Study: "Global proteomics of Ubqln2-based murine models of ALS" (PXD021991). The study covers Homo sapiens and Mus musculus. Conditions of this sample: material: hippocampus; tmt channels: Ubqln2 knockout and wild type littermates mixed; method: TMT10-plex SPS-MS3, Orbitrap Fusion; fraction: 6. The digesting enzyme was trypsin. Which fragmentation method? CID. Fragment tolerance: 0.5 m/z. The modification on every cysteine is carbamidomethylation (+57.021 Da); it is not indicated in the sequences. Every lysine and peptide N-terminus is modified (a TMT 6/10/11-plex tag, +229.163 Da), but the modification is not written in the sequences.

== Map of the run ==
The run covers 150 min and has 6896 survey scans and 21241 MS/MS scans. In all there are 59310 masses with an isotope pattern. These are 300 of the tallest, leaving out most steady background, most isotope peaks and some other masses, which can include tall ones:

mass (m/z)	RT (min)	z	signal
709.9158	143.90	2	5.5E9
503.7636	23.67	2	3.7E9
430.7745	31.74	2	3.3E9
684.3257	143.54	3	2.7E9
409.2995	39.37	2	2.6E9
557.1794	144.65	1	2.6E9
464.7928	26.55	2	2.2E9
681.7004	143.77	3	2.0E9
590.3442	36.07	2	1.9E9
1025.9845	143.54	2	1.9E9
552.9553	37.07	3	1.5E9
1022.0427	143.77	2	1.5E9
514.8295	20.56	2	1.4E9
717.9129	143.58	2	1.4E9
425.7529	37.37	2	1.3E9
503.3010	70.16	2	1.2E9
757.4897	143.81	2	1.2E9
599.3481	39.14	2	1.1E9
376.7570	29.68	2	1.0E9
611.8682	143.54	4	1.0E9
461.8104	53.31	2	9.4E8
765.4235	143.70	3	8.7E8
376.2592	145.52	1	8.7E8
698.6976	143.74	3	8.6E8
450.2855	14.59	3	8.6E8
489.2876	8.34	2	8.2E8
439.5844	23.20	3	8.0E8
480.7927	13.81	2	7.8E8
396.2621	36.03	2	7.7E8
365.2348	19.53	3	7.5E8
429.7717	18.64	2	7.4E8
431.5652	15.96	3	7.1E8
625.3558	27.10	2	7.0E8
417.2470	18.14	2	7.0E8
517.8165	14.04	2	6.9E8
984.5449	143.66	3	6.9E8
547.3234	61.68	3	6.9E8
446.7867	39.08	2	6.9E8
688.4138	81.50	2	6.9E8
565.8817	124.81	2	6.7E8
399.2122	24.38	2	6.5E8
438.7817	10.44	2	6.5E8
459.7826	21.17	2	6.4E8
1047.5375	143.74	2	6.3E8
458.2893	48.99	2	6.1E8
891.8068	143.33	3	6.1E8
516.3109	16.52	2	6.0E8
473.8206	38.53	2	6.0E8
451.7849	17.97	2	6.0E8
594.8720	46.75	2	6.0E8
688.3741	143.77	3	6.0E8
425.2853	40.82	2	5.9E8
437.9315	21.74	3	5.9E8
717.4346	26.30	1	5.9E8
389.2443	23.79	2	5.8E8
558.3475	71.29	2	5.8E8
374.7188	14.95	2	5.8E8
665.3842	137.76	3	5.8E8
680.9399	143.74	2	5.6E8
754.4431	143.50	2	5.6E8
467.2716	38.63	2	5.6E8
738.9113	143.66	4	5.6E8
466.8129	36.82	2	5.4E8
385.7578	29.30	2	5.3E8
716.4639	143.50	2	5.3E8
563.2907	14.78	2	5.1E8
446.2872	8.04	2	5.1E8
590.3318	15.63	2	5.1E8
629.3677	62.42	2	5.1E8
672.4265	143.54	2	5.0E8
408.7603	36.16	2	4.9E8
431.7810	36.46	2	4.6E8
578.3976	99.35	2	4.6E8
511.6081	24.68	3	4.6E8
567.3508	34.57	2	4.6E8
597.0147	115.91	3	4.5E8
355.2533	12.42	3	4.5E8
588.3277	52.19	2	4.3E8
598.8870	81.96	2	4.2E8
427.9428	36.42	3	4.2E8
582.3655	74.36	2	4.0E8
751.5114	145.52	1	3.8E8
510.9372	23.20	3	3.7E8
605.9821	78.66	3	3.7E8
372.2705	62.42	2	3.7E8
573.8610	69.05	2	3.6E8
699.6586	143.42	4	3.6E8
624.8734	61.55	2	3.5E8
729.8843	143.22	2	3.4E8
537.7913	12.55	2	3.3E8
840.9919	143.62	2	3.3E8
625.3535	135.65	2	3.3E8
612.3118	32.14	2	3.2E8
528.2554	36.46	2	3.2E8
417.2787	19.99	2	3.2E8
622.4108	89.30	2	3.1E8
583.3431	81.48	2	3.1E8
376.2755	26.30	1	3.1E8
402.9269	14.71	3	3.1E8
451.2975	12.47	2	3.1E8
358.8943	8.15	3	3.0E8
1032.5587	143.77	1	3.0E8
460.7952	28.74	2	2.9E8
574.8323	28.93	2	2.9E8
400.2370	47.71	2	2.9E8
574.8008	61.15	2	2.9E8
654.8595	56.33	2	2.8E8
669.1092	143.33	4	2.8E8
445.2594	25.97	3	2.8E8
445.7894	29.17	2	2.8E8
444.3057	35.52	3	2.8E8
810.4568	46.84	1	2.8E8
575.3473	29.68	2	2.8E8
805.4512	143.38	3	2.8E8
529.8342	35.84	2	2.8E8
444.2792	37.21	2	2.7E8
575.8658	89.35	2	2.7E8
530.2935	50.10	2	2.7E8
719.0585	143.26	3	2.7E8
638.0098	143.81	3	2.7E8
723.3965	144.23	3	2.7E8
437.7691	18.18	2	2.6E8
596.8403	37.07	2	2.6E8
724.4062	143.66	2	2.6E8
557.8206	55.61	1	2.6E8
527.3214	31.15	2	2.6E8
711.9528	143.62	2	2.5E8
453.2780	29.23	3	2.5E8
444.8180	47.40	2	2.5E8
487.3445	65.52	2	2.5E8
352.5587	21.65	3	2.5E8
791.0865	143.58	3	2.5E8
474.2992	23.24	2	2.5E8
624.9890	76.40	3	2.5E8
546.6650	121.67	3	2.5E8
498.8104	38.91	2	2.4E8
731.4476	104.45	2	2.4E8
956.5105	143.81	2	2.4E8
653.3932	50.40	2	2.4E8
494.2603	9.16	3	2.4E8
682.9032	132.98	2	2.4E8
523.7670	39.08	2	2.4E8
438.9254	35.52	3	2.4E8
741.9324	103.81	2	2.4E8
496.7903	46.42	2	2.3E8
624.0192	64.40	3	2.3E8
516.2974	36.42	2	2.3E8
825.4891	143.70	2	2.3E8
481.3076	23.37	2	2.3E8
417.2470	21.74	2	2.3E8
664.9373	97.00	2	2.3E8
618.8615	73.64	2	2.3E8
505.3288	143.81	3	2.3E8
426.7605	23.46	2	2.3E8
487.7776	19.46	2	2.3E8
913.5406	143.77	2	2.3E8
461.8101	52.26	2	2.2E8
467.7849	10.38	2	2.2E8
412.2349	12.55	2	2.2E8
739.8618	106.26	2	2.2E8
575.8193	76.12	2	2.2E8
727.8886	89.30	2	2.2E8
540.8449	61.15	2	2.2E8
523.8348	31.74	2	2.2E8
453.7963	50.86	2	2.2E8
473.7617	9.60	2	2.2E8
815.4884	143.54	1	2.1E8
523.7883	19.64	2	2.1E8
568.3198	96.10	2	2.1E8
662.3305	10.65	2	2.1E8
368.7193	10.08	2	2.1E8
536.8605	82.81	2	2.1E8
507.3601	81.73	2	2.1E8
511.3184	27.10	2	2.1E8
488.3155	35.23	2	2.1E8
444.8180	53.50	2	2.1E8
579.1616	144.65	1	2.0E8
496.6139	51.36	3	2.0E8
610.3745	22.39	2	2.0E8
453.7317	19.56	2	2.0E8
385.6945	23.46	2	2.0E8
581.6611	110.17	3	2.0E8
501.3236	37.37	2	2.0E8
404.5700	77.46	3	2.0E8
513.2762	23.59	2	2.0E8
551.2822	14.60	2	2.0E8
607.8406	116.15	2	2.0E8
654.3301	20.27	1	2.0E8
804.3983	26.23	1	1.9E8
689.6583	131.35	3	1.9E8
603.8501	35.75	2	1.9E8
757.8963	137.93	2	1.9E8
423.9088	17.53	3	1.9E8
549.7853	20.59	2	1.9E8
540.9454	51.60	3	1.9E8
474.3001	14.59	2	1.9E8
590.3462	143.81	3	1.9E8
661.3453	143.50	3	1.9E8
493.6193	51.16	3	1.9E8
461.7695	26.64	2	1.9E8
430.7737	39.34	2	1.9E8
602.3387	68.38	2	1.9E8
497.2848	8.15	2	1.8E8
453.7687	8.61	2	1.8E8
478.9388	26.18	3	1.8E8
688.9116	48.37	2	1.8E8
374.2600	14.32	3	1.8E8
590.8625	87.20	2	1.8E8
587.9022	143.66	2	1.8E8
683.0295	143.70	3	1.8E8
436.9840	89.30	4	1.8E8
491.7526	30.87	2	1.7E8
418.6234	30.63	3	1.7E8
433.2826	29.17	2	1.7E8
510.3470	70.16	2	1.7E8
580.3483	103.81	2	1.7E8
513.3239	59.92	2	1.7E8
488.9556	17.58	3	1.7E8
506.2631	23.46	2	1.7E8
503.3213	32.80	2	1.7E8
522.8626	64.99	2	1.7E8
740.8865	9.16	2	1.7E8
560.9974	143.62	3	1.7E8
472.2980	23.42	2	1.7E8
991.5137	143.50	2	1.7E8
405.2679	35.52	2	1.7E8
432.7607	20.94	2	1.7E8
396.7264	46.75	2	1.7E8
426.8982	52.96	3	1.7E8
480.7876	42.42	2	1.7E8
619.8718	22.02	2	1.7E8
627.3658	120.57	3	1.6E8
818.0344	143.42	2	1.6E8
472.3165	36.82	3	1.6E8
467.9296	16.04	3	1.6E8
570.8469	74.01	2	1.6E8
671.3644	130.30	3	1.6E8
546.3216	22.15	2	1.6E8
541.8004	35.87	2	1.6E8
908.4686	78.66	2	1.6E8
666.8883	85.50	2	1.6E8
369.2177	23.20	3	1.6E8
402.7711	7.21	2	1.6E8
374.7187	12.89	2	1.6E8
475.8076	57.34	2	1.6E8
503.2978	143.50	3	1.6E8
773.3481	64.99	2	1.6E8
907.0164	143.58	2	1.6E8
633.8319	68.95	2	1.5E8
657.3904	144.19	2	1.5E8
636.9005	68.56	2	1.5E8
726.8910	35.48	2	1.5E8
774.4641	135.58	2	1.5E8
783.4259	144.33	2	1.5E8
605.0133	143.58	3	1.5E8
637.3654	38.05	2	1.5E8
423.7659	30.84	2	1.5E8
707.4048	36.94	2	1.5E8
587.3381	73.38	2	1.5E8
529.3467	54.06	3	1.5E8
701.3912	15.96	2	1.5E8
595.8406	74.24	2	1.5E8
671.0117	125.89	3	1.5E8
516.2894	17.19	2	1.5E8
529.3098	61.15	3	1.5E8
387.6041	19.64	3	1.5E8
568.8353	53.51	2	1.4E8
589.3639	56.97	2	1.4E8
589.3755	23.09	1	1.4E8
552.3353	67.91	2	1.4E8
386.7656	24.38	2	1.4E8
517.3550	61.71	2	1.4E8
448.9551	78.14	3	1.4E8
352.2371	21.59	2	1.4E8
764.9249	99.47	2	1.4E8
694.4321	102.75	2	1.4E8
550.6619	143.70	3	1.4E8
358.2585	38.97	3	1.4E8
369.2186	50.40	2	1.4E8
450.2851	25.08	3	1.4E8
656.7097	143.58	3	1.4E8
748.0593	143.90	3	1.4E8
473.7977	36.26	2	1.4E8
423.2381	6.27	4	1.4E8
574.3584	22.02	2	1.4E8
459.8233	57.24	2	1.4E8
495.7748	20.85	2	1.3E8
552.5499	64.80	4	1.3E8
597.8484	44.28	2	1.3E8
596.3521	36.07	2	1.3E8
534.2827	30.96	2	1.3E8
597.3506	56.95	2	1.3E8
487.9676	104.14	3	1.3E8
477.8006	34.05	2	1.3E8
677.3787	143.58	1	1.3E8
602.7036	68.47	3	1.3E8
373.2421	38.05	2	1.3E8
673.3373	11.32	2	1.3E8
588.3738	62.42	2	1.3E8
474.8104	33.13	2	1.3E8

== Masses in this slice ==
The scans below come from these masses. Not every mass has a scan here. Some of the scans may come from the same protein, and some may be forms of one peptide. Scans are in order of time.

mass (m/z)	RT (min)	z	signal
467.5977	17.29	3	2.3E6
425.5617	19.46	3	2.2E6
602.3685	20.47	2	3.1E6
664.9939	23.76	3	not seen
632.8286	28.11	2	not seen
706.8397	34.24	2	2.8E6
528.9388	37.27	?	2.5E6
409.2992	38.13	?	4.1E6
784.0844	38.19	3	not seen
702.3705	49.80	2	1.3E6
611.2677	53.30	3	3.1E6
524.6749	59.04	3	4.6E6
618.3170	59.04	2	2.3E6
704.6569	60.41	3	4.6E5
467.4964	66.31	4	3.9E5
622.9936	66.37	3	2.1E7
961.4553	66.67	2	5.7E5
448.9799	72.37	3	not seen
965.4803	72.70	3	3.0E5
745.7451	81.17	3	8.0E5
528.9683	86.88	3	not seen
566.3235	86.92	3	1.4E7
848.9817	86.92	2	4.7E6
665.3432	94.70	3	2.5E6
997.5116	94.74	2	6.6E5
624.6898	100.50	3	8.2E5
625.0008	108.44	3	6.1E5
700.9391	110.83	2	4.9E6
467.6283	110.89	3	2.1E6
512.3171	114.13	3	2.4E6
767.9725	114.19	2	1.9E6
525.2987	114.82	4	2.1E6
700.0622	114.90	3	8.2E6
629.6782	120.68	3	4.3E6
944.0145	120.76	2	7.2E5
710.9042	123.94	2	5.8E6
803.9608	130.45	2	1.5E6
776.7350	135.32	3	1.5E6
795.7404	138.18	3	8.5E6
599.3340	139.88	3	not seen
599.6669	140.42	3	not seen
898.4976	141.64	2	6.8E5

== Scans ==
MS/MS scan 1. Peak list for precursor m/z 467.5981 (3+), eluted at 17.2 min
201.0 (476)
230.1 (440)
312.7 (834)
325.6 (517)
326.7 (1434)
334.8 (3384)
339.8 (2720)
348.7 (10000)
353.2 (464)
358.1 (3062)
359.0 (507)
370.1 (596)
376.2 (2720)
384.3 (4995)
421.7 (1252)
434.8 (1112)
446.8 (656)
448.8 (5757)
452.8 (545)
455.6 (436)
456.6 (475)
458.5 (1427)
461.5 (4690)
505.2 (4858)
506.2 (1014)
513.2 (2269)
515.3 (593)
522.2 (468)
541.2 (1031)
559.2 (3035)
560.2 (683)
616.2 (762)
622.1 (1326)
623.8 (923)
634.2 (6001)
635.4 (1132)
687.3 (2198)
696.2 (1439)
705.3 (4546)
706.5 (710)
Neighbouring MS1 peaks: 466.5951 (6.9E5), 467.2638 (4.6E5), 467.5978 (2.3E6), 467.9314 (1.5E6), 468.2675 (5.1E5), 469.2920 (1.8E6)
Rank 1: EVTHAEEK, almost certain
Protein: Ryanodine receptor 3 (Ryr3, A2AGL3)
Labelled peaks: 339.8 is b4-H2O++, 348.7 is b4++, 353.2 is y4++, 358.1 is y1-H2O, 376.2 is y1, 384.3 is b5++, 421.7 is y5++, 448.8 is b6++, 461.5 is precursor-H2O+++, 505.2 is y2, 506.2 is y2 iso1, 522.2 is y7++, 541.2 is b3-H2O, 559.2 is b3, 560.2 is b3 iso1, 616.2 is y3-H2O, 634.2 is y3, 696.2 is b4, 705.3 is y4, 706.5 is y4 iso1

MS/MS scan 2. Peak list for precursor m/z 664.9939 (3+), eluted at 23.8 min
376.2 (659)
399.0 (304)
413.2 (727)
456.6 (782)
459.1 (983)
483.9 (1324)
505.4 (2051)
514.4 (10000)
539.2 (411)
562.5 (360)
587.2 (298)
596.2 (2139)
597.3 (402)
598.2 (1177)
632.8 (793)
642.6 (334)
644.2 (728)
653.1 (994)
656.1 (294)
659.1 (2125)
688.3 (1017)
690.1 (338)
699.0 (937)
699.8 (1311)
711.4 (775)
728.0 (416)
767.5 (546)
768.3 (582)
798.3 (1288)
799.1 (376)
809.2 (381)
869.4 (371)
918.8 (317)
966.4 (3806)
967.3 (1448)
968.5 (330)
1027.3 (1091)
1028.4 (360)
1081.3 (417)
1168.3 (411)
Rank 1: GGDGATHSDPASDGYK, almost certain
Protein: Isoform 2 of Ensconsin (Map7, O88735-2) (or a close relative)
Labelled peaks: 376.2 is y1, 413.2 is b7++, 456.6 is b8++, 459.1 is b3, 483.9 is y7++, 514.4 is b9++, 539.2 is y2, 587.2 is b5, 596.2 is y3, 597.3 is y3 iso1, 598.2 is b11++, 632.8 is b12-H2O++, 644.2 is y10-H2O++, 653.1 is y10++, 659.1 is precursor-H2O+++, 688.3 is b6, 699.8 is b13++, 711.4 is y4, 768.3 is y13++, 798.3 is y5, 799.1 is y5 iso1, 809.2 is b15++, 869.4 is y6, 966.4 is y7, 967.3 is y7 iso1, 1027.3 is b9, 1028.4 is b9 iso1, 1081.3 is y8, 1168.3 is y9

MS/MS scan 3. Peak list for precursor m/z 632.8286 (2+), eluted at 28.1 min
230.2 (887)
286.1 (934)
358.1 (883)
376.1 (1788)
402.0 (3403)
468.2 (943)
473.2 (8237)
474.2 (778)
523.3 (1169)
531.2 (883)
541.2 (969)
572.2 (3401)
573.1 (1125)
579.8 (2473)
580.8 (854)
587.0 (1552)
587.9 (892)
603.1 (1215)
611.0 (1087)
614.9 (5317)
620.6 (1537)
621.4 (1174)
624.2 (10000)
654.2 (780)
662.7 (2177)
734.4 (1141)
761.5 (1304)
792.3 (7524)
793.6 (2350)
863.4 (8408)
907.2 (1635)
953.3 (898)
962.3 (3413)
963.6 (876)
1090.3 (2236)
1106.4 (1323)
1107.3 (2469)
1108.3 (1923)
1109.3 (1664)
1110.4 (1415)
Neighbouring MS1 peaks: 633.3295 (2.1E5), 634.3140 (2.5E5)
Rank 1: QDNFEVQR, almost certain
Protein: Polypeptide N-acetylgalactosaminyltransferase 17 (Galnt17, Q7TT15)
Labelled peaks: 358.1 is b1, 402.0 is y3, 473.2 is b2, 474.2 is b2 iso1, 531.2 is y4, 587.0 is b3, 734.4 is b4, 792.3 is y6, 863.4 is b5, 907.2 is y7, 962.3 is b6, 1090.3 is b7

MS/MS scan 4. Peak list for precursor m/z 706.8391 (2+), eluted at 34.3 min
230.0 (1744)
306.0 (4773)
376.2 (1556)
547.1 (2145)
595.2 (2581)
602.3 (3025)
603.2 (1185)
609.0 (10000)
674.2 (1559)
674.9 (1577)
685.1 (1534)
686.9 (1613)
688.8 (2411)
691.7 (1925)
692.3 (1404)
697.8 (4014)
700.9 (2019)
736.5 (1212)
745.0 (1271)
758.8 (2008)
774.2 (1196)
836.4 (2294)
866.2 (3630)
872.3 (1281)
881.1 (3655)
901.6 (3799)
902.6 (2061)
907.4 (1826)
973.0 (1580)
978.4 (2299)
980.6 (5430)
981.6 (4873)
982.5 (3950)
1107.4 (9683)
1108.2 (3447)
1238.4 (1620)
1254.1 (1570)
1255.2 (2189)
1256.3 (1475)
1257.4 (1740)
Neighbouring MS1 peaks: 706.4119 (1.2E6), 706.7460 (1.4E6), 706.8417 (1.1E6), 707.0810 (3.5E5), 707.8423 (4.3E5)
Rank 1: STETGMAAEMR, almost certain
Protein: Regulating synaptic membrane exocytosis protein 1 (Rims1, Q99NE5)
Labelled peaks: 306.0 is y2, 547.1 is b3, 697.8 is precursor-H2O++, 836.4 is b6, 866.2 is y8, 907.4 is b7, 978.4 is b8, 1107.4 is b9, 1108.2 is b9 iso1, 1238.4 is b10

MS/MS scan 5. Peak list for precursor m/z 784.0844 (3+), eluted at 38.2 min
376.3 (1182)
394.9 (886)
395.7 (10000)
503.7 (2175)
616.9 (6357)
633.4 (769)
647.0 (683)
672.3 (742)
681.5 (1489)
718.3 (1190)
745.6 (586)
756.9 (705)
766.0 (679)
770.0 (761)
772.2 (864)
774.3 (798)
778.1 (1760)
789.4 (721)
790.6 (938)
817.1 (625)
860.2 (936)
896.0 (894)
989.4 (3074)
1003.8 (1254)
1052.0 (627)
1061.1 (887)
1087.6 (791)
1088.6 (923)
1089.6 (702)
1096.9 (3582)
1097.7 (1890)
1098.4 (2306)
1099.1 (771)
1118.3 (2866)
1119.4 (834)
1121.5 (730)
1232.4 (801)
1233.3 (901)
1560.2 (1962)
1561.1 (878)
Rank 1: DSQSAAAEEPETDGKK, almost certain
Protein: Protein PRRC2A (Prrc2a, Q7TSC1)
Labelled peaks: 376.3 is y1, 395.7 is y3++, 503.7 is y5++, 616.9 is y7++, 647.0 is b4, 672.3 is y8-H2O++, 681.5 is y8++, 718.3 is b5, 778.1 is precursor-H2O+++, 789.4 is b6, 790.6 is y3, 817.1 is y11++, 860.2 is b7, 896.0 is y13++, 989.4 is b8, 1003.8 is y15++, 1118.3 is b9, 1119.4 is b9 iso1, 1232.4 is y7

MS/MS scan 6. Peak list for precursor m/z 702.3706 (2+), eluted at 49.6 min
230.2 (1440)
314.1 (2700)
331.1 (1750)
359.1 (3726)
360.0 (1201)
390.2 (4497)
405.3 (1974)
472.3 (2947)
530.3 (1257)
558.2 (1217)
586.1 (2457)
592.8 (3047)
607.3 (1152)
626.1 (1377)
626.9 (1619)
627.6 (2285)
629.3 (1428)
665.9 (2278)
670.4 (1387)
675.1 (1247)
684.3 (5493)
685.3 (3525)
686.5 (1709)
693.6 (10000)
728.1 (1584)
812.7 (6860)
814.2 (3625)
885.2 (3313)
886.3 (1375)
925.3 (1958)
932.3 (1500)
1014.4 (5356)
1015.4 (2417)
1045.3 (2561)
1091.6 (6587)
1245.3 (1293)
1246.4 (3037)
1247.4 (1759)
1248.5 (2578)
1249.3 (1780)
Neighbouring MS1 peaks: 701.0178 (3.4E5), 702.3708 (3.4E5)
Rank 1: EINDLAESGAR, almost certain
Protein: Ryanodine receptor 3 (Ryr3, A2AGL3)
Labelled peaks: 331.1 is a1, 359.1 is b1, 360.0 is b1 iso1, 390.2 is y4, 472.3 is b2, 558.2 is a3, 586.1 is b3, 684.3 is b4-NH3, 693.6 is precursor-H2O++, 814.2 is b5, 885.2 is b6, 886.3 is b6 iso1, 932.3 is y9, 1014.4 is b7, 1015.4 is b7 iso1, 1045.3 is y10

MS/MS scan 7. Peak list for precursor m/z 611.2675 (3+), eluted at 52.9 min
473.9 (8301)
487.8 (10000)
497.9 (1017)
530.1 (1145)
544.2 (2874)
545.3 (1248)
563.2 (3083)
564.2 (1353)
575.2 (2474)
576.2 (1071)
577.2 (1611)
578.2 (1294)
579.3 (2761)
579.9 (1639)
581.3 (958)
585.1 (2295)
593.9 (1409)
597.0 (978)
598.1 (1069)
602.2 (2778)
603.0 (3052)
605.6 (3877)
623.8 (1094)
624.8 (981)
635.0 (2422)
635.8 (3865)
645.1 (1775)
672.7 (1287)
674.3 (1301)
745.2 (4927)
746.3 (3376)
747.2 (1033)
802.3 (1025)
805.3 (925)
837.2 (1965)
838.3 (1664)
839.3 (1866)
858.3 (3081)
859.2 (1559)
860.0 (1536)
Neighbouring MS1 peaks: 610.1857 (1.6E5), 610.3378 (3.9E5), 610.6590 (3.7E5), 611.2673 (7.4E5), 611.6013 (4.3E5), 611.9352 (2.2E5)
Rank 1: FADGCGHLCSYCR, almost certain
Protein: Regulating synaptic membrane exocytosis protein 1 (Rims1, Q99NE5)
Labelled peaks: 487.8 is b7++, 544.2 is b8++, 563.2 is b3, 564.2 is b3 iso1, 585.1 is y4, 602.2 is b4-H2O, 745.2 is y5, 837.2 is b6, 858.3 is y6, 859.2 is y6 iso1

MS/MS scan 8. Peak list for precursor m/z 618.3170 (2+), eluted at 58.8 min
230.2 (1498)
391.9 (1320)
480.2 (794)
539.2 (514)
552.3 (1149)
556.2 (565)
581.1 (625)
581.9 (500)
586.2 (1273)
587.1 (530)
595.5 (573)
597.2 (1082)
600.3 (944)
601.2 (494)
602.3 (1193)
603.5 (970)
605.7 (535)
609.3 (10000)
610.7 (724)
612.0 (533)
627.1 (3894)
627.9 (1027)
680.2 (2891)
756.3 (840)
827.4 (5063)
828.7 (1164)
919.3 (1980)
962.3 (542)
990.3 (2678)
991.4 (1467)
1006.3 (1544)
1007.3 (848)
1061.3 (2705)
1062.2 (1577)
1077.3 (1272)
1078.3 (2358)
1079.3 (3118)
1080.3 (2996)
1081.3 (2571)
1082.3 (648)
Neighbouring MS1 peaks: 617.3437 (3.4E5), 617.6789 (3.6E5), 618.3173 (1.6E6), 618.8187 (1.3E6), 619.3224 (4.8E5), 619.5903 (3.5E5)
Rank 1: SYEAFYAR, almost certain
Protein: Protein TANC1 (Tanc1, Q0VGY8)
Labelled peaks: 480.2 is b2, 539.2 is y4-NH3, 556.2 is y4, 581.1 is a3, 627.1 is y5, 627.9 is y5 iso1, 680.2 is b4, 756.3 is y6, 827.4 is b5, 919.3 is y7, 962.3 is a6, 990.3 is b6, 991.4 is b6 iso1, 1061.3 is b7, 1062.2 is b7 iso1

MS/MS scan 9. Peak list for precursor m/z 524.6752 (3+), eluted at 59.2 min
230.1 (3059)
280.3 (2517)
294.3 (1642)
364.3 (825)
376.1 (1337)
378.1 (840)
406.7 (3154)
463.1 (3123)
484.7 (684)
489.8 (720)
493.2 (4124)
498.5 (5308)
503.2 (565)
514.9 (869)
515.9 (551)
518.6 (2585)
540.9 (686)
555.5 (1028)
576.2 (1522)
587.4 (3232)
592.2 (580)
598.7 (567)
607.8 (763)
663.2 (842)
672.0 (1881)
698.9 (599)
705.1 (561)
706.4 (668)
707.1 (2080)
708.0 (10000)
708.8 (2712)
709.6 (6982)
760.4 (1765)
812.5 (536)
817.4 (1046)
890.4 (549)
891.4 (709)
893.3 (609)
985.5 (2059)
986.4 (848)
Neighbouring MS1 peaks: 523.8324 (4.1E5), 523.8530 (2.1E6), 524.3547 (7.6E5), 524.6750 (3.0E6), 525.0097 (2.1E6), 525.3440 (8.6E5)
Rank 1: KPAGPSISK, highly likely
Labelled peaks: 294.3 is b1++, 376.1 is y1, 378.1 is b3++, 406.7 is b4++, 463.1 is y2, 489.8 is b6-H2O++, 493.2 is y8++, 498.5 is b6++, 518.6 is precursor-H2O+++, 555.5 is b7++, 576.2 is y3, 587.4 is b1, 598.7 is b8++, 663.2 is y4, 760.4 is y5, 812.5 is b4, 817.4 is y6, 891.4 is b5-H2O, 985.5 is y8, 986.4 is y8 iso1

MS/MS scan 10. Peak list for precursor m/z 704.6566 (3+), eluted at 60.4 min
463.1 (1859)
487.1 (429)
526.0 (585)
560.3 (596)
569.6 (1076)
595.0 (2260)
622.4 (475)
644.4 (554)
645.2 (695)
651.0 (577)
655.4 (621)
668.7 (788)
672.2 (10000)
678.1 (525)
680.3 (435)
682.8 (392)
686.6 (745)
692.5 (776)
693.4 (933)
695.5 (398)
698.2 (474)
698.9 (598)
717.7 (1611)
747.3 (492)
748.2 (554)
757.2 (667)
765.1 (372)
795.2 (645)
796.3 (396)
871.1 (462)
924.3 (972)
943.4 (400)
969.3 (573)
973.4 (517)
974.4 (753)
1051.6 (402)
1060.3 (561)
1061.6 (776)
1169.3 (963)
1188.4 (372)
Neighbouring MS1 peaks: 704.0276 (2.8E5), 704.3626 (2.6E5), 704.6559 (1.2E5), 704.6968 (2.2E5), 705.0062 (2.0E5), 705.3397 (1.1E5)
Rank 1: AQSQISVNMEDCEDTR, highly likely
Protein: Potassium channel subfamily T member 1 (Kcnt1, Q6ZPR4)
Labelled peaks: 463.1 is y7++ or b7-H2O++, 595.0 is b9++, 644.4 is b4, 678.1 is y11++, 680.3 is y5, 795.2 is y6, 796.3 is y6 iso1, 924.3 is y7, 943.4 is b7, 1169.3 is y9

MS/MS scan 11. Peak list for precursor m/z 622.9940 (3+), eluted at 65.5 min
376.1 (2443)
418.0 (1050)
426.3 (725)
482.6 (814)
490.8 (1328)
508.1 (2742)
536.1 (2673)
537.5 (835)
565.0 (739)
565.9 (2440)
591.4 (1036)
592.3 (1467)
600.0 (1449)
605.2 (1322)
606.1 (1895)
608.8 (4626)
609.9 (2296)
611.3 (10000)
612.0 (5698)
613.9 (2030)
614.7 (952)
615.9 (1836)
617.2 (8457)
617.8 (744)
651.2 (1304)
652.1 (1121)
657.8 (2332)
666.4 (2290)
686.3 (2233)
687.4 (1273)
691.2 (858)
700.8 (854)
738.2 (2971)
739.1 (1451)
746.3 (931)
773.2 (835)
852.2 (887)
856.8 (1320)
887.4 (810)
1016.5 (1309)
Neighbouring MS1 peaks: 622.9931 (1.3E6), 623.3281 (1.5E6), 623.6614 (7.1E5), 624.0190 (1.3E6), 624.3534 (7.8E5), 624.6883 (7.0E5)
Rank 1: LETLSNQNSDCK, almost certain
Protein: ERC protein 2 (Erc2, Q6PH08)
Labelled peaks: 376.1 is y1, 490.8 is y6++, 508.1 is b7++, 536.1 is y2, 565.0 is b8++, 591.4 is y8++, 608.8 is b9++, 617.2 is precursor-H2O+++, 651.2 is y3, 666.4 is b10++, 686.3 is b4, 687.4 is b4 iso1, 738.2 is y4, 739.1 is y4 iso1, 746.3 is b11++, 773.2 is b5, 852.2 is y5, 887.4 is b6

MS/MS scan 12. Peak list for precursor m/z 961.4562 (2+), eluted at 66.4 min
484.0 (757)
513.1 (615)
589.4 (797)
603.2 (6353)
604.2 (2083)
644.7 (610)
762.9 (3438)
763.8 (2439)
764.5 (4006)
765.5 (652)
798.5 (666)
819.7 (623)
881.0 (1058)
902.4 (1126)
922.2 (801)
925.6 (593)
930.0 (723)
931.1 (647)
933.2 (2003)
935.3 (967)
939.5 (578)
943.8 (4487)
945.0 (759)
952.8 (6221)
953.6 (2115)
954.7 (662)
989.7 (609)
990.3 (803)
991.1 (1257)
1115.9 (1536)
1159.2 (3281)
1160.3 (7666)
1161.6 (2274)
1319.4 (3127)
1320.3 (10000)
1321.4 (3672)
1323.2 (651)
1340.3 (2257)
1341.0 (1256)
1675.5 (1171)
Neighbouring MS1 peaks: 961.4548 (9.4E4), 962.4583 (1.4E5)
Rank 1: GTLSSGQEGLCPEEQT, about even
Protein: DCN1-like protein 3 (Dcun1d3, Q8K0V2), if the peptide is right
Labelled peaks: 484.0 is b3-NH3, 603.2 is y5, 604.2 is y5 iso1, 762.9 is y6, 933.2 is y8, 1159.2 is b10, 1319.4 is b11

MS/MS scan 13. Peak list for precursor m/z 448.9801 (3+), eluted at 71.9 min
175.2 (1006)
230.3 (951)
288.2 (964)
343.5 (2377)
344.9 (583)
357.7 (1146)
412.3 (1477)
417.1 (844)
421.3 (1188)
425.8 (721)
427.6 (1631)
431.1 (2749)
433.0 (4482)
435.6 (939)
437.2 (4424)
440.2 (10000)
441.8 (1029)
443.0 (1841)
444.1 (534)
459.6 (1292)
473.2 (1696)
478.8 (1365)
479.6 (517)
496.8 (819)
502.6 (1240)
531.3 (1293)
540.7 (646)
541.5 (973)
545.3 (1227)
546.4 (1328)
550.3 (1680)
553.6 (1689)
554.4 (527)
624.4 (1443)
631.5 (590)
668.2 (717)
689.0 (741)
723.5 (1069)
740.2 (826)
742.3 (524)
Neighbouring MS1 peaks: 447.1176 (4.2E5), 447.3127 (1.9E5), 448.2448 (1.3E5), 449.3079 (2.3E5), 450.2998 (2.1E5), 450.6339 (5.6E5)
Rank 1: no peptide assigned

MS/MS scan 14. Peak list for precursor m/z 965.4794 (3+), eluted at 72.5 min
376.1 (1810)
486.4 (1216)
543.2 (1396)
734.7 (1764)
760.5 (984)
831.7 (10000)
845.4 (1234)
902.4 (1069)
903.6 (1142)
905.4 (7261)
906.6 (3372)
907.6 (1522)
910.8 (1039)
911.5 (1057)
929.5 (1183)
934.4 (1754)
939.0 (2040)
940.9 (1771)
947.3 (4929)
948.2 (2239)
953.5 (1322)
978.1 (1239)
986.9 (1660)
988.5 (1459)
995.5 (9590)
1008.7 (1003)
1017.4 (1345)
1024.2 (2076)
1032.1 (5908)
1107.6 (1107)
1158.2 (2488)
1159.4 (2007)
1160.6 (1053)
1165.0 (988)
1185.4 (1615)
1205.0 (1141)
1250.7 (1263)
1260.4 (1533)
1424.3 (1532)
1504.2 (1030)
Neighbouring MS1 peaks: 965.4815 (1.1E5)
Rank 1: QQGPPPAPANDSDNEEDAPASSLK isolated at M+1, highly likely
Protein: Protein TANC1 (Tanc1, Q0VGY8)
Labelled peaks: 376.1 is y1, 486.4 is b2, 543.2 is b3, 831.7 is y6, 902.4 is y7, 905.4 is b7, 906.6 is b7 iso1, 910.8 is y15++, 939.0 is b16++, 1017.4 is y8, 1032.1 is b18++, 1205.0 is y22++, 1250.7 is b23-H2O++

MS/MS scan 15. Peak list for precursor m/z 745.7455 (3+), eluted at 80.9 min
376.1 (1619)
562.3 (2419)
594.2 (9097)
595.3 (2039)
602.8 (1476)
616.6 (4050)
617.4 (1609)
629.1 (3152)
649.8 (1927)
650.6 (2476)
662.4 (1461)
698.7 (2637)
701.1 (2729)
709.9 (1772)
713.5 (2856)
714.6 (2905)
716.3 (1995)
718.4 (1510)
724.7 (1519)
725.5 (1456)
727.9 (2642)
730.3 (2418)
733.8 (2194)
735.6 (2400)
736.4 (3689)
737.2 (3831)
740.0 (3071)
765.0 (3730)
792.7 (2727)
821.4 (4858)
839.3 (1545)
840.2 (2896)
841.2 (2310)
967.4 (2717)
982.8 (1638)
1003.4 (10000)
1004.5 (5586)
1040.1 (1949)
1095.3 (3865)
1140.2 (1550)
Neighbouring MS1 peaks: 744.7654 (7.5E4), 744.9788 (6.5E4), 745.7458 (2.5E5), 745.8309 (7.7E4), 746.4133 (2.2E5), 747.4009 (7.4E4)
Rank 1: PSTNPLQQHPAQLPPQPR, almost certain
Protein: 3-phosphoinositide-dependent protein kinase 1 (Pdpk1, Q9Z2A0)
Labelled peaks: 594.2 is y5, 595.3 is y5 iso1, 616.6 is b9++, 629.1 is b4, 698.7 is y12++, 701.1 is b11++, 765.0 is b12++, 821.4 is b13++, 839.3 is b6, 967.4 is b7, 982.8 is b16++, 1003.4 is y9, 1004.5 is y9 iso1, 1095.3 is b8

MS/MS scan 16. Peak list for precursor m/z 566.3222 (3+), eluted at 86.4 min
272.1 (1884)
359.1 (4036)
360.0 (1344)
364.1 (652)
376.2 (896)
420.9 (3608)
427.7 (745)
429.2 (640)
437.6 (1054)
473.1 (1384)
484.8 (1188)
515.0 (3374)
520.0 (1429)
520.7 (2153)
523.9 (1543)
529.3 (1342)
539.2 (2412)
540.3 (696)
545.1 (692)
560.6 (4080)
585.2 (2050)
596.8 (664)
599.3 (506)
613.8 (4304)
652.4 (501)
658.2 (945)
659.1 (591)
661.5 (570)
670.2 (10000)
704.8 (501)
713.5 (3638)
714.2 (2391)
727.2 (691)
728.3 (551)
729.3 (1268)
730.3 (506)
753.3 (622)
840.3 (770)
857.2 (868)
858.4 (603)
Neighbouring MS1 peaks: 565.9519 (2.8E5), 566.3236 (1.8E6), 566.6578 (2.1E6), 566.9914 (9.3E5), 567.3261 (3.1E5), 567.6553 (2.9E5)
Rank 1: AAVQQLQAEGLSPR, almost certain
Protein: Carbonyl reductase [NADPH] 3 (Cbr3, Q8K354) (or a close relative)
Labelled peaks: 272.1 is y2, 359.1 is y3, 360.0 is y3 iso1, 429.2 is y8++, 484.8 is b7++, 520.7 is b8++, 529.3 is y5, 560.6 is precursor-H2O+++, 585.2 is b9++, 599.3 is b4, 613.8 is y11++ or b10++, 658.2 is y6, 670.2 is b11++, 713.5 is b12++, 727.2 is b5, 729.3 is y7, 730.3 is y7 iso1

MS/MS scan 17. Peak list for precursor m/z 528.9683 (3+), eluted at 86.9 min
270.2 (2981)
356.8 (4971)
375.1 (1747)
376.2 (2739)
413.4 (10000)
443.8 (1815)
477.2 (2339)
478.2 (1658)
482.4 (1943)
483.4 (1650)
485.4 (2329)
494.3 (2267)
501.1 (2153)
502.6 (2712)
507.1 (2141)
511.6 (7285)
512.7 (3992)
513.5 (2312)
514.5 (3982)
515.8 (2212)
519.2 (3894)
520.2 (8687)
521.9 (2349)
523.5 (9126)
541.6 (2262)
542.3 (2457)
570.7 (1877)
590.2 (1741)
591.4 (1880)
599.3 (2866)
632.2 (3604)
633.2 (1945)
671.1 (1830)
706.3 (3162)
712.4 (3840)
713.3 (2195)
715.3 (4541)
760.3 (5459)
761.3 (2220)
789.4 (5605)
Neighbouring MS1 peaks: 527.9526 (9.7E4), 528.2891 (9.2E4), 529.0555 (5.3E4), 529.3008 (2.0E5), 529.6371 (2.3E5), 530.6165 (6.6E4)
Rank 1: AAVQLLQEQEAR, highly likely
Protein: Rho guanine nucleotide exchange factor 40 (Arhgef40, Q3UPH7)
Labelled peaks: 375.1 is y3, 413.4 is b6++, 477.2 is b7++, 542.3 is b8++, 599.3 is b4, 632.2 is y5, 633.2 is y5 iso1, 706.3 is b11++, 712.4 is b5, 713.3 is b5 iso1, 760.3 is y6, 761.3 is y6 iso1

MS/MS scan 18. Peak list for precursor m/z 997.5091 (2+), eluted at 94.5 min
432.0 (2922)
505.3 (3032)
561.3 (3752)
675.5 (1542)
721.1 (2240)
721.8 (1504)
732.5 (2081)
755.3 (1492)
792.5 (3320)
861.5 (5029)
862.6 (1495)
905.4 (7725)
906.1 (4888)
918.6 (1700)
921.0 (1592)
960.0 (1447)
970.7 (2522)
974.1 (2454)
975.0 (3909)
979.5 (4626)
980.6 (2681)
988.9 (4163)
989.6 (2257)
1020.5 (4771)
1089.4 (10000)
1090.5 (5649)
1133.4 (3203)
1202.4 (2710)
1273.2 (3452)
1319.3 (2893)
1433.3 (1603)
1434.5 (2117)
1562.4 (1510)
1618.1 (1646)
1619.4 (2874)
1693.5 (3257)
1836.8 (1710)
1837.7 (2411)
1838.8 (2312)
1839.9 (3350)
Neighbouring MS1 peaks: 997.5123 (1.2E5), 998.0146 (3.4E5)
Rank 1: AMENGEIDLASEEK, almost certain
Protein: Oxysterol-binding protein-related protein 1 (Osbpl1a, Q91XL9)
Labelled peaks: 432.0 is b2, 505.3 is y2, 561.3 is b3, 675.5 is b4, 721.1 is y4, 732.5 is b5, 792.5 is y5, 861.5 is b6, 862.6 is b6 iso1, 905.4 is y6, 974.1 is b7, 1020.5 is y7, 1089.4 is b8, 1090.5 is b8 iso1, 1133.4 is y8, 1202.4 is b9, 1319.3 is y10, 1433.3 is y11, 1562.4 is y12, 1693.5 is y13

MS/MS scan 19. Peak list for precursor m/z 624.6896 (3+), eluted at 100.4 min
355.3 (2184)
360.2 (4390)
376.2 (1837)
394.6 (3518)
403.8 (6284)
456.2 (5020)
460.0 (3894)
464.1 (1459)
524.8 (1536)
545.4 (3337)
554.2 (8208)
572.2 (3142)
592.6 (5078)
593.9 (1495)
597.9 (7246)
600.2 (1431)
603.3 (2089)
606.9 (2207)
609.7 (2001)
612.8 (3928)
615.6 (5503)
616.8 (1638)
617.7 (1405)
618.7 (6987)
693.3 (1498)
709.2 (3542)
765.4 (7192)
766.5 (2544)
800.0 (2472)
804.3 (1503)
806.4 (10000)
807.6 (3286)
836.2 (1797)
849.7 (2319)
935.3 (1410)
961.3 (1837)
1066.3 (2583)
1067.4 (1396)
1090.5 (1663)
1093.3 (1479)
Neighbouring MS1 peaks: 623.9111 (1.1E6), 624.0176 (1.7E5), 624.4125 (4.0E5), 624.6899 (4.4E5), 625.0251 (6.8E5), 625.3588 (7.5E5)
Rank 1: LLPPDATEPHGQLVR, almost certain
Protein: Carbonyl reductase [NADPH] 3 (Cbr3, Q8K354)
Labelled peaks: 355.3 is y6++, 403.8 is y7++, 456.2 is b2, 524.8 is b8-H2O++, 554.2 is y10++ or y5-H2O, 572.2 is y5, 618.7 is precursor-H2O+++, 709.2 is y6, 765.4 is b5 or y14++, 800.0 is b13++, 806.4 is y7, 807.6 is y7 iso1, 849.7 is b14++, 935.3 is y8, 1066.3 is b8, 1067.4 is b8 iso1, 1090.5 is y10-NH3

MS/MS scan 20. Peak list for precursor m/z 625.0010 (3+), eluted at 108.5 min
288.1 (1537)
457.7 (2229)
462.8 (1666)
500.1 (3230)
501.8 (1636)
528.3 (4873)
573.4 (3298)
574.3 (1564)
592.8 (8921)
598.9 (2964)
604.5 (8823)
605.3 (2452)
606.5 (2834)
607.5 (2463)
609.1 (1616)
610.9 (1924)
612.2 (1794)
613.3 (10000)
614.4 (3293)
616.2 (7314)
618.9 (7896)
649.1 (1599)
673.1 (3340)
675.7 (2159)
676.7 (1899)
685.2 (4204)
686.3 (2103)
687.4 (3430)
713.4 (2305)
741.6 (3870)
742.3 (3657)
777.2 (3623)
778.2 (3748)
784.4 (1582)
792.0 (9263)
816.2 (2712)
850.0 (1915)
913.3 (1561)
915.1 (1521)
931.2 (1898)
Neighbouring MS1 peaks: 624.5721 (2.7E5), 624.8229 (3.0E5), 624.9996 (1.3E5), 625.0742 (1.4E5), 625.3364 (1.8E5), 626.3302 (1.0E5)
Rank 1: VLSLATQDSDNPDLR, almost certain
Protein: AP-1 complex subunit beta-1 (Ap1b1, O35643) (or a close relative)
Labelled peaks: 288.1 is y2, 462.8 is b7-H2O++, 500.1 is y4, 616.2 is y11++, 618.9 is precursor-H2O+++, 673.1 is y12++, 687.4 is b11++, 713.4 is b5, 784.4 is b13-H2O++, 816.2 is y7, 850.0 is b14++, 931.2 is y8

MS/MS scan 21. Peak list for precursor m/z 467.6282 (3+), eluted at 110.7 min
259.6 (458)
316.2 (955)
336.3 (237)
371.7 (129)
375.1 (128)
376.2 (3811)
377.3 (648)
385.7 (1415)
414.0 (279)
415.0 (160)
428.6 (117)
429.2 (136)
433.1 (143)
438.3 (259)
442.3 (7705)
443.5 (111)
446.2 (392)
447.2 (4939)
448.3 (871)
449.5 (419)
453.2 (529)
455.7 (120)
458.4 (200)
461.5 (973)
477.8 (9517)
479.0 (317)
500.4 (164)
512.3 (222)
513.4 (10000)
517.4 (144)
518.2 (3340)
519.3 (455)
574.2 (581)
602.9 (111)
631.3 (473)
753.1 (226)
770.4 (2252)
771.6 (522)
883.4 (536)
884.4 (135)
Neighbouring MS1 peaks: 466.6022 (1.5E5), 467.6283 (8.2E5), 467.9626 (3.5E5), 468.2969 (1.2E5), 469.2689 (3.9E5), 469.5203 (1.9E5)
Rank 1: CIAPVLAAK, almost certain
Protein: Glutamine amidotransferase-like class 1 domain-containing protein 3, mitochondrial (Gatd3, Q9D172)
Labelled peaks: 259.6 is y3++, 316.2 is y4++, 336.3 is b4++, 376.2 is y1, 377.3 is y1 iso1, 385.7 is b5++, 414.0 is y6++, 442.3 is b6++, 447.2 is y2, 448.3 is y2 iso1, 461.5 is precursor-H2O+++, 477.8 is b7++, 513.4 is b8++, 518.2 is y3, 519.3 is y3 iso1, 574.2 is b3, 631.3 is y4, 770.4 is b5, 771.6 is b5 iso1, 883.4 is b6, 884.4 is b6 iso1

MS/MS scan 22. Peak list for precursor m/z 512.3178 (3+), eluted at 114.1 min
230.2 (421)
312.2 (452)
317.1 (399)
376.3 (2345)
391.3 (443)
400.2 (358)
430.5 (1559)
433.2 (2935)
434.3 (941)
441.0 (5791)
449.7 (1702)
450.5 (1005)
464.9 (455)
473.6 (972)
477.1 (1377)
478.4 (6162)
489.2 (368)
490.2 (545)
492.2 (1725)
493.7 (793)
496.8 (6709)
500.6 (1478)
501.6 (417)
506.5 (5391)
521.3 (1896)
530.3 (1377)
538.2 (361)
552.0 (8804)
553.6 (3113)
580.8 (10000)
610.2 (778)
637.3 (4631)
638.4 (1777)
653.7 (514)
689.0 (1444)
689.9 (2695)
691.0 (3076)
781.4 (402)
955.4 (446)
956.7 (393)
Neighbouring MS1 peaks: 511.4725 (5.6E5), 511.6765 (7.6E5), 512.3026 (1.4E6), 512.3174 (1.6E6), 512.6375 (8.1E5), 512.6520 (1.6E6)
Rank 1: GAVVVGSVGFGK, almost certain
Protein: Protein TANC1 (Tanc1, Q0VGY8)
Labelled peaks: 376.3 is y1, 391.3 is b7-H2O++, 400.2 is b7++, 433.2 is y2, 434.3 is y2 iso1, 441.0 is y7++, 449.7 is b8++, 478.4 is b9++, 490.2 is y8++, 506.5 is precursor-H2O+++, 538.2 is b4-H2O, 552.0 is b10++, 580.8 is b11++, 637.3 is y4, 638.4 is y4 iso1, 781.4 is b7-H2O, 955.4 is b9

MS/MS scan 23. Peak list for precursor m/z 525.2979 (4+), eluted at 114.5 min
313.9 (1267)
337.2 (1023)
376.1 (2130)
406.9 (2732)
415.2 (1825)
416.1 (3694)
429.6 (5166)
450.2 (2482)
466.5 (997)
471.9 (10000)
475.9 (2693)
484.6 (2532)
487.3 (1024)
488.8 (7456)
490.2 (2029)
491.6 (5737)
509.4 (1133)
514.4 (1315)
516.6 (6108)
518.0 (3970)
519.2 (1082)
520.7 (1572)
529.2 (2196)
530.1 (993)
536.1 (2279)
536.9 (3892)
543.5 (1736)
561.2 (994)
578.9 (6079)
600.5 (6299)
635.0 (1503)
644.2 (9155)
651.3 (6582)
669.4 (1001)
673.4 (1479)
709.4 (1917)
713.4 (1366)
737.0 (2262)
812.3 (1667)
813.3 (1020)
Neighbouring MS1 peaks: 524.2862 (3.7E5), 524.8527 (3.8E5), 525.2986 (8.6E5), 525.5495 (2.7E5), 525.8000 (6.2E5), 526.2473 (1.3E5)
Rank 1: GEIPWSQELRPEAK, almost certain
Protein: 3-phosphoinositide-dependent protein kinase 1 (Pdpk1, Q9Z2A0)
Labelled peaks: 337.2 is y4++, 376.1 is y1, 415.2 is y5++, 416.1 is b2, 429.6 is y9+++, 471.9 is y6++, 491.6 is y10+++, 514.4 is b7++, 529.2 is b3, 530.1 is b3 iso1, 536.1 is y7++, 578.9 is b8++, 600.5 is y8++, 644.2 is y9++, 673.4 is y4, 713.4 is b10++, 737.0 is y10++, 812.3 is b5, 813.3 is b5 iso1

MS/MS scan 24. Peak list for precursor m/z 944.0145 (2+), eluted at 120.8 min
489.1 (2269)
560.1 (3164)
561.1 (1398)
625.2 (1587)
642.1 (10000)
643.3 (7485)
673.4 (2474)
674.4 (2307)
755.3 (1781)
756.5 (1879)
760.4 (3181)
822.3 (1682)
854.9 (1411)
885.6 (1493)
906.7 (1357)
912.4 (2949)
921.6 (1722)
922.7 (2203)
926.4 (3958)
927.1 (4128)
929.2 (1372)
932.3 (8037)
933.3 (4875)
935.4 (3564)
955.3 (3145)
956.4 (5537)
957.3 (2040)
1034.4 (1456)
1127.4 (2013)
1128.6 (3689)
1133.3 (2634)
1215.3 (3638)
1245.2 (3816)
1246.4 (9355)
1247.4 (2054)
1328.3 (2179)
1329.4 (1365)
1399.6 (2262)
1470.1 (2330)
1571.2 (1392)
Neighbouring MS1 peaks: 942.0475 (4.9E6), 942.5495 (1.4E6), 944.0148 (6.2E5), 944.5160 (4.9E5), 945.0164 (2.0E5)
Rank 1: STAALSGDTVIPICPR, almost certain
Protein: Isoform 2 of Ensconsin (Map7, O88735-2)
Labelled peaks: 489.1 is b3, 560.1 is b4, 561.1 is b4 iso1, 625.2 is y5-NH3, 642.1 is y5, 673.4 is b5, 755.3 is y6, 760.4 is b6, 932.3 is b8, 933.3 is b8 iso1, 955.3 is y8, 1127.4 is y10

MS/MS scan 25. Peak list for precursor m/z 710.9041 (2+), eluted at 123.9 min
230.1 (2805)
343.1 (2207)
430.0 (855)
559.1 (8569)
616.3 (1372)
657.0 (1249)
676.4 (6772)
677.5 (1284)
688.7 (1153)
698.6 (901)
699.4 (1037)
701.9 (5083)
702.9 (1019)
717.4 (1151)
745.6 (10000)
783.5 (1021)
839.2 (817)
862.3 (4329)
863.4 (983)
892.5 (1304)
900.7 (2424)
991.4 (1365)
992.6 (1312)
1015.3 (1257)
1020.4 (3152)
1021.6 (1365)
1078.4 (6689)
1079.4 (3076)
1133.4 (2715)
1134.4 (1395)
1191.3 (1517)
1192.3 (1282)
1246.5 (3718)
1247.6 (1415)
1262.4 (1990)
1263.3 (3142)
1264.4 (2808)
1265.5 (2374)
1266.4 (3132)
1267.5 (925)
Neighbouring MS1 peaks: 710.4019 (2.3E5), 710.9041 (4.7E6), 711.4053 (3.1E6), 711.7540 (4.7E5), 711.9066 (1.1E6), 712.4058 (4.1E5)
Rank 1: LSEGEFQLIR, almost certain
Protein: Organic solute carrier partner 1 (Oscp1, A0ZV96)
Labelled peaks: 343.1 is b1, 430.0 is b2, 559.1 is b3, 616.3 is b4, 676.4 is y5, 677.5 is y5 iso1, 701.9 is precursor-H2O++, 862.3 is y7, 863.4 is y7 iso1, 892.5 is b6, 991.4 is y8, 1020.4 is b7, 1021.6 is b7 iso1, 1078.4 is y9, 1079.4 is y9 iso1, 1133.4 is b8, 1134.4 is b8 iso1, 1246.5 is b9, 1247.6 is b9 iso1

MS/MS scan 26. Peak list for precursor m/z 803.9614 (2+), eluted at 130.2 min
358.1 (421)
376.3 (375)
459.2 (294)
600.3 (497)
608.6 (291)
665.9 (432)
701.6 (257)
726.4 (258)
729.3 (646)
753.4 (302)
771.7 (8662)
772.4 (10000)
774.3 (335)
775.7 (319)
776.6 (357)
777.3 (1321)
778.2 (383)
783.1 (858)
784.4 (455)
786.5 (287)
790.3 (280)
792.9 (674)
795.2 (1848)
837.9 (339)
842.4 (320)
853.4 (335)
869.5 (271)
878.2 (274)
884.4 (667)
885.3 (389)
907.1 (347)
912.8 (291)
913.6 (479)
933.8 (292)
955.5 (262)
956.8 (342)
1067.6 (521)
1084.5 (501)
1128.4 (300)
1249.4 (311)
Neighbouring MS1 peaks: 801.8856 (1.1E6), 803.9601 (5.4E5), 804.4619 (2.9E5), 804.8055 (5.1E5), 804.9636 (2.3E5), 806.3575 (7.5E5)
Rank 1: QLEEILEM[Oxidation]K, highly likely
Protein: ERC protein 2 (Erc2, Q6PH08)
Labelled peaks: 376.3 is y1, 600.3 is b3, 729.3 is b4, 795.2 is precursor-H2O++, 842.4 is b5, 955.5 is b6, 1067.6 is b7-NH3, 1084.5 is b7

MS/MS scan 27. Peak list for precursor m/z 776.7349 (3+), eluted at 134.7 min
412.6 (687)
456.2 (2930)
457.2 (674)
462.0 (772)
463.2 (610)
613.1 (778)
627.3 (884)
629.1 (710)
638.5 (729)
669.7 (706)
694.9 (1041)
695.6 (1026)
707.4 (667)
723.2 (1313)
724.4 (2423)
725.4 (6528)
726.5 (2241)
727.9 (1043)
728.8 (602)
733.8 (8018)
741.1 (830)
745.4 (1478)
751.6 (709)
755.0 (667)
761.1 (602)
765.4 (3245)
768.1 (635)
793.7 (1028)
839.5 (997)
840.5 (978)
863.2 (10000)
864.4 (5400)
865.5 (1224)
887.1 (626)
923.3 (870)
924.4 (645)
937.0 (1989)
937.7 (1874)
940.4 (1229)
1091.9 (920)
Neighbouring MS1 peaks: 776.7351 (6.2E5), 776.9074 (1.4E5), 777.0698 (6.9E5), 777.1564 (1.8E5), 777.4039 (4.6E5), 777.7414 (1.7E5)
Rank 1: SDCTGLPPSMLTNPATPLAR, highly likely
Protein: PiggyBac transposable element-derived protein 5 (Pgbd5, D3YZI9)
Labelled peaks: 456.2 is y4, 457.2 is y4 iso1, 627.3 is y12-H2O++, 629.1 is b10-H2O++, 638.5 is b10++, 694.9 is b11++, 707.4 is y7-H2O, 724.4 is y14-H2O++, 725.4 is y7, 726.5 is y7 iso1, 733.8 is y14++, 745.4 is b12++, 839.5 is y8, 863.2 is b6, 864.4 is b6 iso1, 937.0 is b16++, 940.4 is y9

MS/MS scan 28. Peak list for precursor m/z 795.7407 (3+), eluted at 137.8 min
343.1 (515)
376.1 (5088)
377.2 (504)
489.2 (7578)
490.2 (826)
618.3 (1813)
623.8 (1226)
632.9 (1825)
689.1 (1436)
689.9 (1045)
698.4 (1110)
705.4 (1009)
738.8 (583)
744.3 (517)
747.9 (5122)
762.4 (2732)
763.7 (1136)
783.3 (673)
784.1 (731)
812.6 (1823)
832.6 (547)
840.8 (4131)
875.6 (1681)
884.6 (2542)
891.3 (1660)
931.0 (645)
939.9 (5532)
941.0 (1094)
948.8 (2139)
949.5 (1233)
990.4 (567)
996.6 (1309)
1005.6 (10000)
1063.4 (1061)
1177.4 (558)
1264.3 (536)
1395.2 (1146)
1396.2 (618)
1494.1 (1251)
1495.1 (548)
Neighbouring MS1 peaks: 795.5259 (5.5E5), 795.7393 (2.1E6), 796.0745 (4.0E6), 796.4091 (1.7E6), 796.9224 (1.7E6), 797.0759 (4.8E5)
Rank 1: ISSASDCINSMVEGSELK, almost certain
Protein: Inactive phospholipase C-like protein 2 (Plcl2, Q8K394)
Labelled peaks: 343.1 is b1, 376.1 is y1, 377.2 is y1 iso1, 489.2 is y2, 490.2 is y2 iso1, 618.3 is y3, 623.8 is b10-H2O++, 632.9 is b10++, 689.1 is b11-H2O++, 698.4 is b11++, 705.4 is y4, 738.8 is b12-H2O++, 744.3 is y5-H2O, 747.9 is b12++, 762.4 is y5, 812.6 is b13++, 840.8 is b14++, 875.6 is b15-H2O++, 884.6 is b15++, 891.3 is y6, 939.9 is b16-H2O++, 948.8 is b16++, 990.4 is y7, 996.6 is b17-H2O++, 1005.6 is b17++, 1063.4 is b8, 1177.4 is b9, 1264.3 is b10

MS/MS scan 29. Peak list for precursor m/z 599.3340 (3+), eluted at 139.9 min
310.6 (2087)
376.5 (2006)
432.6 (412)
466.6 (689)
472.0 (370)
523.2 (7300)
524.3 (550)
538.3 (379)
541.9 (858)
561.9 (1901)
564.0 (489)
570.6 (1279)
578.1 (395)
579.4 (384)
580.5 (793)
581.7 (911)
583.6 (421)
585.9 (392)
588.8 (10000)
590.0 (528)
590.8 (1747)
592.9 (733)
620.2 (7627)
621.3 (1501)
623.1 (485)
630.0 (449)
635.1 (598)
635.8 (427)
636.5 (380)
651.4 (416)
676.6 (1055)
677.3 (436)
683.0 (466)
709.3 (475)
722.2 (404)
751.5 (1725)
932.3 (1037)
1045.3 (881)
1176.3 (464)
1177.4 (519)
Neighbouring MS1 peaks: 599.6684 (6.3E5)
Rank 1: SASCSPIIMPFK, almost certain
Protein: Isoform 2 of Ensconsin (Map7, O88735-2)
Labelled peaks: 310.6 is y3++, 376.5 is y4++ or y1, 466.6 is b7++, 523.2 is y2, 524.3 is y2 iso1, 581.7 is y8++, 588.8 is b9++, 620.2 is y3, 621.3 is y3 iso1, 635.1 is b4, 722.2 is b5, 751.5 is y4, 932.3 is b7, 1045.3 is b8, 1176.3 is b9

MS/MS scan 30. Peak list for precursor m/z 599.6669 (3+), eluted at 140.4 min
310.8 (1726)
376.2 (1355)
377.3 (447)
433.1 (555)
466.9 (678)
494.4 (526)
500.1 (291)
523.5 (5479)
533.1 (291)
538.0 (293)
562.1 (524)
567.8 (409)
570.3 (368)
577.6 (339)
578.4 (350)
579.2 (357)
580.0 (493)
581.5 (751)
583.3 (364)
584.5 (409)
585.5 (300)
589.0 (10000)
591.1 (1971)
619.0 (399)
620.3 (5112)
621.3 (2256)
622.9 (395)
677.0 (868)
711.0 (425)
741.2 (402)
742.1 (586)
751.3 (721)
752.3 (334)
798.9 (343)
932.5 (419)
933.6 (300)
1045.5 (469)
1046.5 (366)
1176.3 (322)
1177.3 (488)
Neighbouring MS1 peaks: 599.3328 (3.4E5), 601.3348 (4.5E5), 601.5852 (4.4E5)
Rank 1: SASCSPIIMPFK isolated at M+1, almost certain
Protein: Isoform 2 of Ensconsin (Map7, O88735-2)
Labelled peaks: 310.8 is y3++, 376.2 is y1, 377.3 is y1 iso1, 466.9 is b7++, 523.5 is b8++ or y2, 538.0 is y7++, 581.5 is y8++, 589.0 is b9++, 620.3 is y3, 621.3 is y3 iso1, 711.0 is b11++, 751.3 is y4, 752.3 is y4 iso1, 932.5 is b7, 933.6 is b7 iso1, 1045.5 is b8, 1046.5 is b8 iso1

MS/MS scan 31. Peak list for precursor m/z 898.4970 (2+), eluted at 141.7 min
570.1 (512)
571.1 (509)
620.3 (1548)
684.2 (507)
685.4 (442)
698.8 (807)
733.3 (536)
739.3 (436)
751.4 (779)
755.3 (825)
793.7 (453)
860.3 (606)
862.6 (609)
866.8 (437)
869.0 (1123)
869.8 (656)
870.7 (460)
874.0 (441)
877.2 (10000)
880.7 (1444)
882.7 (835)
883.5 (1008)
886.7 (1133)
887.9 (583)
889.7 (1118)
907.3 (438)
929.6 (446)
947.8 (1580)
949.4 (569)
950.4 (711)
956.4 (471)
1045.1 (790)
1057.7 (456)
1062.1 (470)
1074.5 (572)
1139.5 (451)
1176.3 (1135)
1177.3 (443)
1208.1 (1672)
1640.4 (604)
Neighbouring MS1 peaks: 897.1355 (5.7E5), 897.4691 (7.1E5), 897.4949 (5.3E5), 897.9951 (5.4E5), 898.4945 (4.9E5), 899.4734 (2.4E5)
Same neutral mass as scan 29, in a different charge state, but 2 min later. Recurring here: scan 29's b9, y3 and y4.
Rank 1: SASCSPIIMPFK, highly likely
Protein: Isoform 2 of Ensconsin (Map7, O88735-2)
Labelled peaks: 620.3 is y3, 733.3 is y4-H2O, 751.4 is y4, 1057.7 is y7-NH3, 1074.5 is y7, 1176.3 is b9, 1177.3 is b9 iso1

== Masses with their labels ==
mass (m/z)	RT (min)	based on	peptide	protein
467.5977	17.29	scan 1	EVTHAEEK	Ryr3
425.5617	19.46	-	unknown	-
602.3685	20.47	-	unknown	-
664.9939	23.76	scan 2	GGDGATHSDPASDGYK	Map7 (or a close relative)
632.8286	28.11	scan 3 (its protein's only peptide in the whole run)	QDNFEVQR	Galnt17 (rests on one peptide)
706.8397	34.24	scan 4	STETGMAAEMR	Rims1
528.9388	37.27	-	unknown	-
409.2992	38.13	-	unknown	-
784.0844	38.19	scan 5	DSQSAAAEEPETDGKK	Prrc2a
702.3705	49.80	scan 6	EINDLAESGAR	Ryr3
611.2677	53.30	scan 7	FADGCGHLCSYCR	Rims1
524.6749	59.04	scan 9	KPAGPSISK	-
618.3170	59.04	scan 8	SYEAFYAR	Tanc1
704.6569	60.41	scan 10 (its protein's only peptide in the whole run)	AQSQISVNMEDCEDTR	Kcnt1 (rests on one peptide)
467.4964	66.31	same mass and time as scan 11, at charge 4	LETLSNQNSDCK	Erc2
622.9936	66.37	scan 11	LETLSNQNSDCK	Erc2
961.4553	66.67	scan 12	GTLSSGQEGLCPEEQT (uncertain)	Dcun1d3, if the peptide is right
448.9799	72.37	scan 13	unknown	-
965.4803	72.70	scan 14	QQGPPPAPANDSDNEEDAPASSLK isolated at M+1	Tanc1
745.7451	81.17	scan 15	PSTNPLQQHPAQLPPQPR	Pdpk1
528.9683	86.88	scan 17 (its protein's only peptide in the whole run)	AAVQLLQEQEAR	Arhgef40 (rests on one peptide)
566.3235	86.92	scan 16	AAVQQLQAEGLSPR	Cbr3 (or a close relative)
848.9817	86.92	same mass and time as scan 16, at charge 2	AAVQQLQAEGLSPR	Cbr3 (or a close relative)
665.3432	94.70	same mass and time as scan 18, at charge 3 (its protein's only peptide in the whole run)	AMENGEIDLASEEK	Osbpl1a (rests on one peptide)
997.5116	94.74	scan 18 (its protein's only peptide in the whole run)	AMENGEIDLASEEK	Osbpl1a (rests on one peptide)
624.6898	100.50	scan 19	LLPPDATEPHGQLVR	Cbr3
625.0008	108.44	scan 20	VLSLATQDSDNPDLR	Ap1b1 (or a close relative)
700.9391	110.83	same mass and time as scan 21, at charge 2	CIAPVLAAK	Gatd3
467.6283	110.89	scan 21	CIAPVLAAK	Gatd3
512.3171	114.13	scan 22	GAVVVGSVGFGK	Tanc1
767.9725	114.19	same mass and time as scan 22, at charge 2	GAVVVGSVGFGK	Tanc1
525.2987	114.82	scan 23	GEIPWSQELRPEAK	Pdpk1
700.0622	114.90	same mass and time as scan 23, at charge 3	GEIPWSQELRPEAK	Pdpk1
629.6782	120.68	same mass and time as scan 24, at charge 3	STAALSGDTVIPICPR	Map7
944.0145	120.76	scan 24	STAALSGDTVIPICPR	Map7
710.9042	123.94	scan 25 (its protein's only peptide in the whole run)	LSEGEFQLIR	Oscp1 (rests on one peptide)
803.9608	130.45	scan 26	QLEEILEM[Oxidation]K	Erc2
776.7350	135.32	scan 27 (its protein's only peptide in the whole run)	SDCTGLPPSMLTNPATPLAR	Pgbd5 (rests on one peptide)
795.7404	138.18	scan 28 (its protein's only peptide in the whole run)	ISSASDCINSMVEGSELK	Plcl2 (rests on one peptide)
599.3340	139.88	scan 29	SASCSPIIMPFK	Map7
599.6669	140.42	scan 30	SASCSPIIMPFK isolated at M+1	Map7
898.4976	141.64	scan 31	SASCSPIIMPFK	Map7

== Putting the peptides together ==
- Scans 1 and 6: 2 peptides of Ryanodine receptor 3 (Ryr3, A2AGL3). These scans cover residues 1769-1776 and 3111-3121 of its 4863 residues.
- Scans 2, 24, 29, 30 and 31: 3 peptides of Isoform 2 of Ensconsin (Map7, O88735-2). These scans cover residues 13-28 and 242-269 of its 738 residues. 1 of the peptides could also come from a close relative.
- Scans 4 and 7: 2 peptides of Regulating synaptic membrane exocytosis protein 1 (Rims1, Q99NE5). These scans cover residues 147-159 and 1240-1250 of its 1463 residues.
- Scans 8, 14 and 22: 3 peptides of Protein TANC1 (Tanc1, Q0VGY8). These scans cover residues 406-417, 1366-1373 and 1425-1448 of its 1856 residues.
- Scans 11 and 26: 2 peptides of ERC protein 2 (Erc2, Q6PH08). These scans cover residues 457-468 and 847-855 of its 957 residues.
- Scans 15 and 23: 2 peptides of 3-phosphoinositide-dependent protein kinase 1 (Pdpk1, Q9Z2A0). These scans cover residues 61-78 and 499-512 of its 559 residues.
- Scans 16 and 19: 2 peptides of Carbonyl reductase [NADPH] 3 (Cbr3, Q8K354). These scans cover residues 45-58 and 256-270 of its 277 residues. 1 of the peptides could also come from a close relative.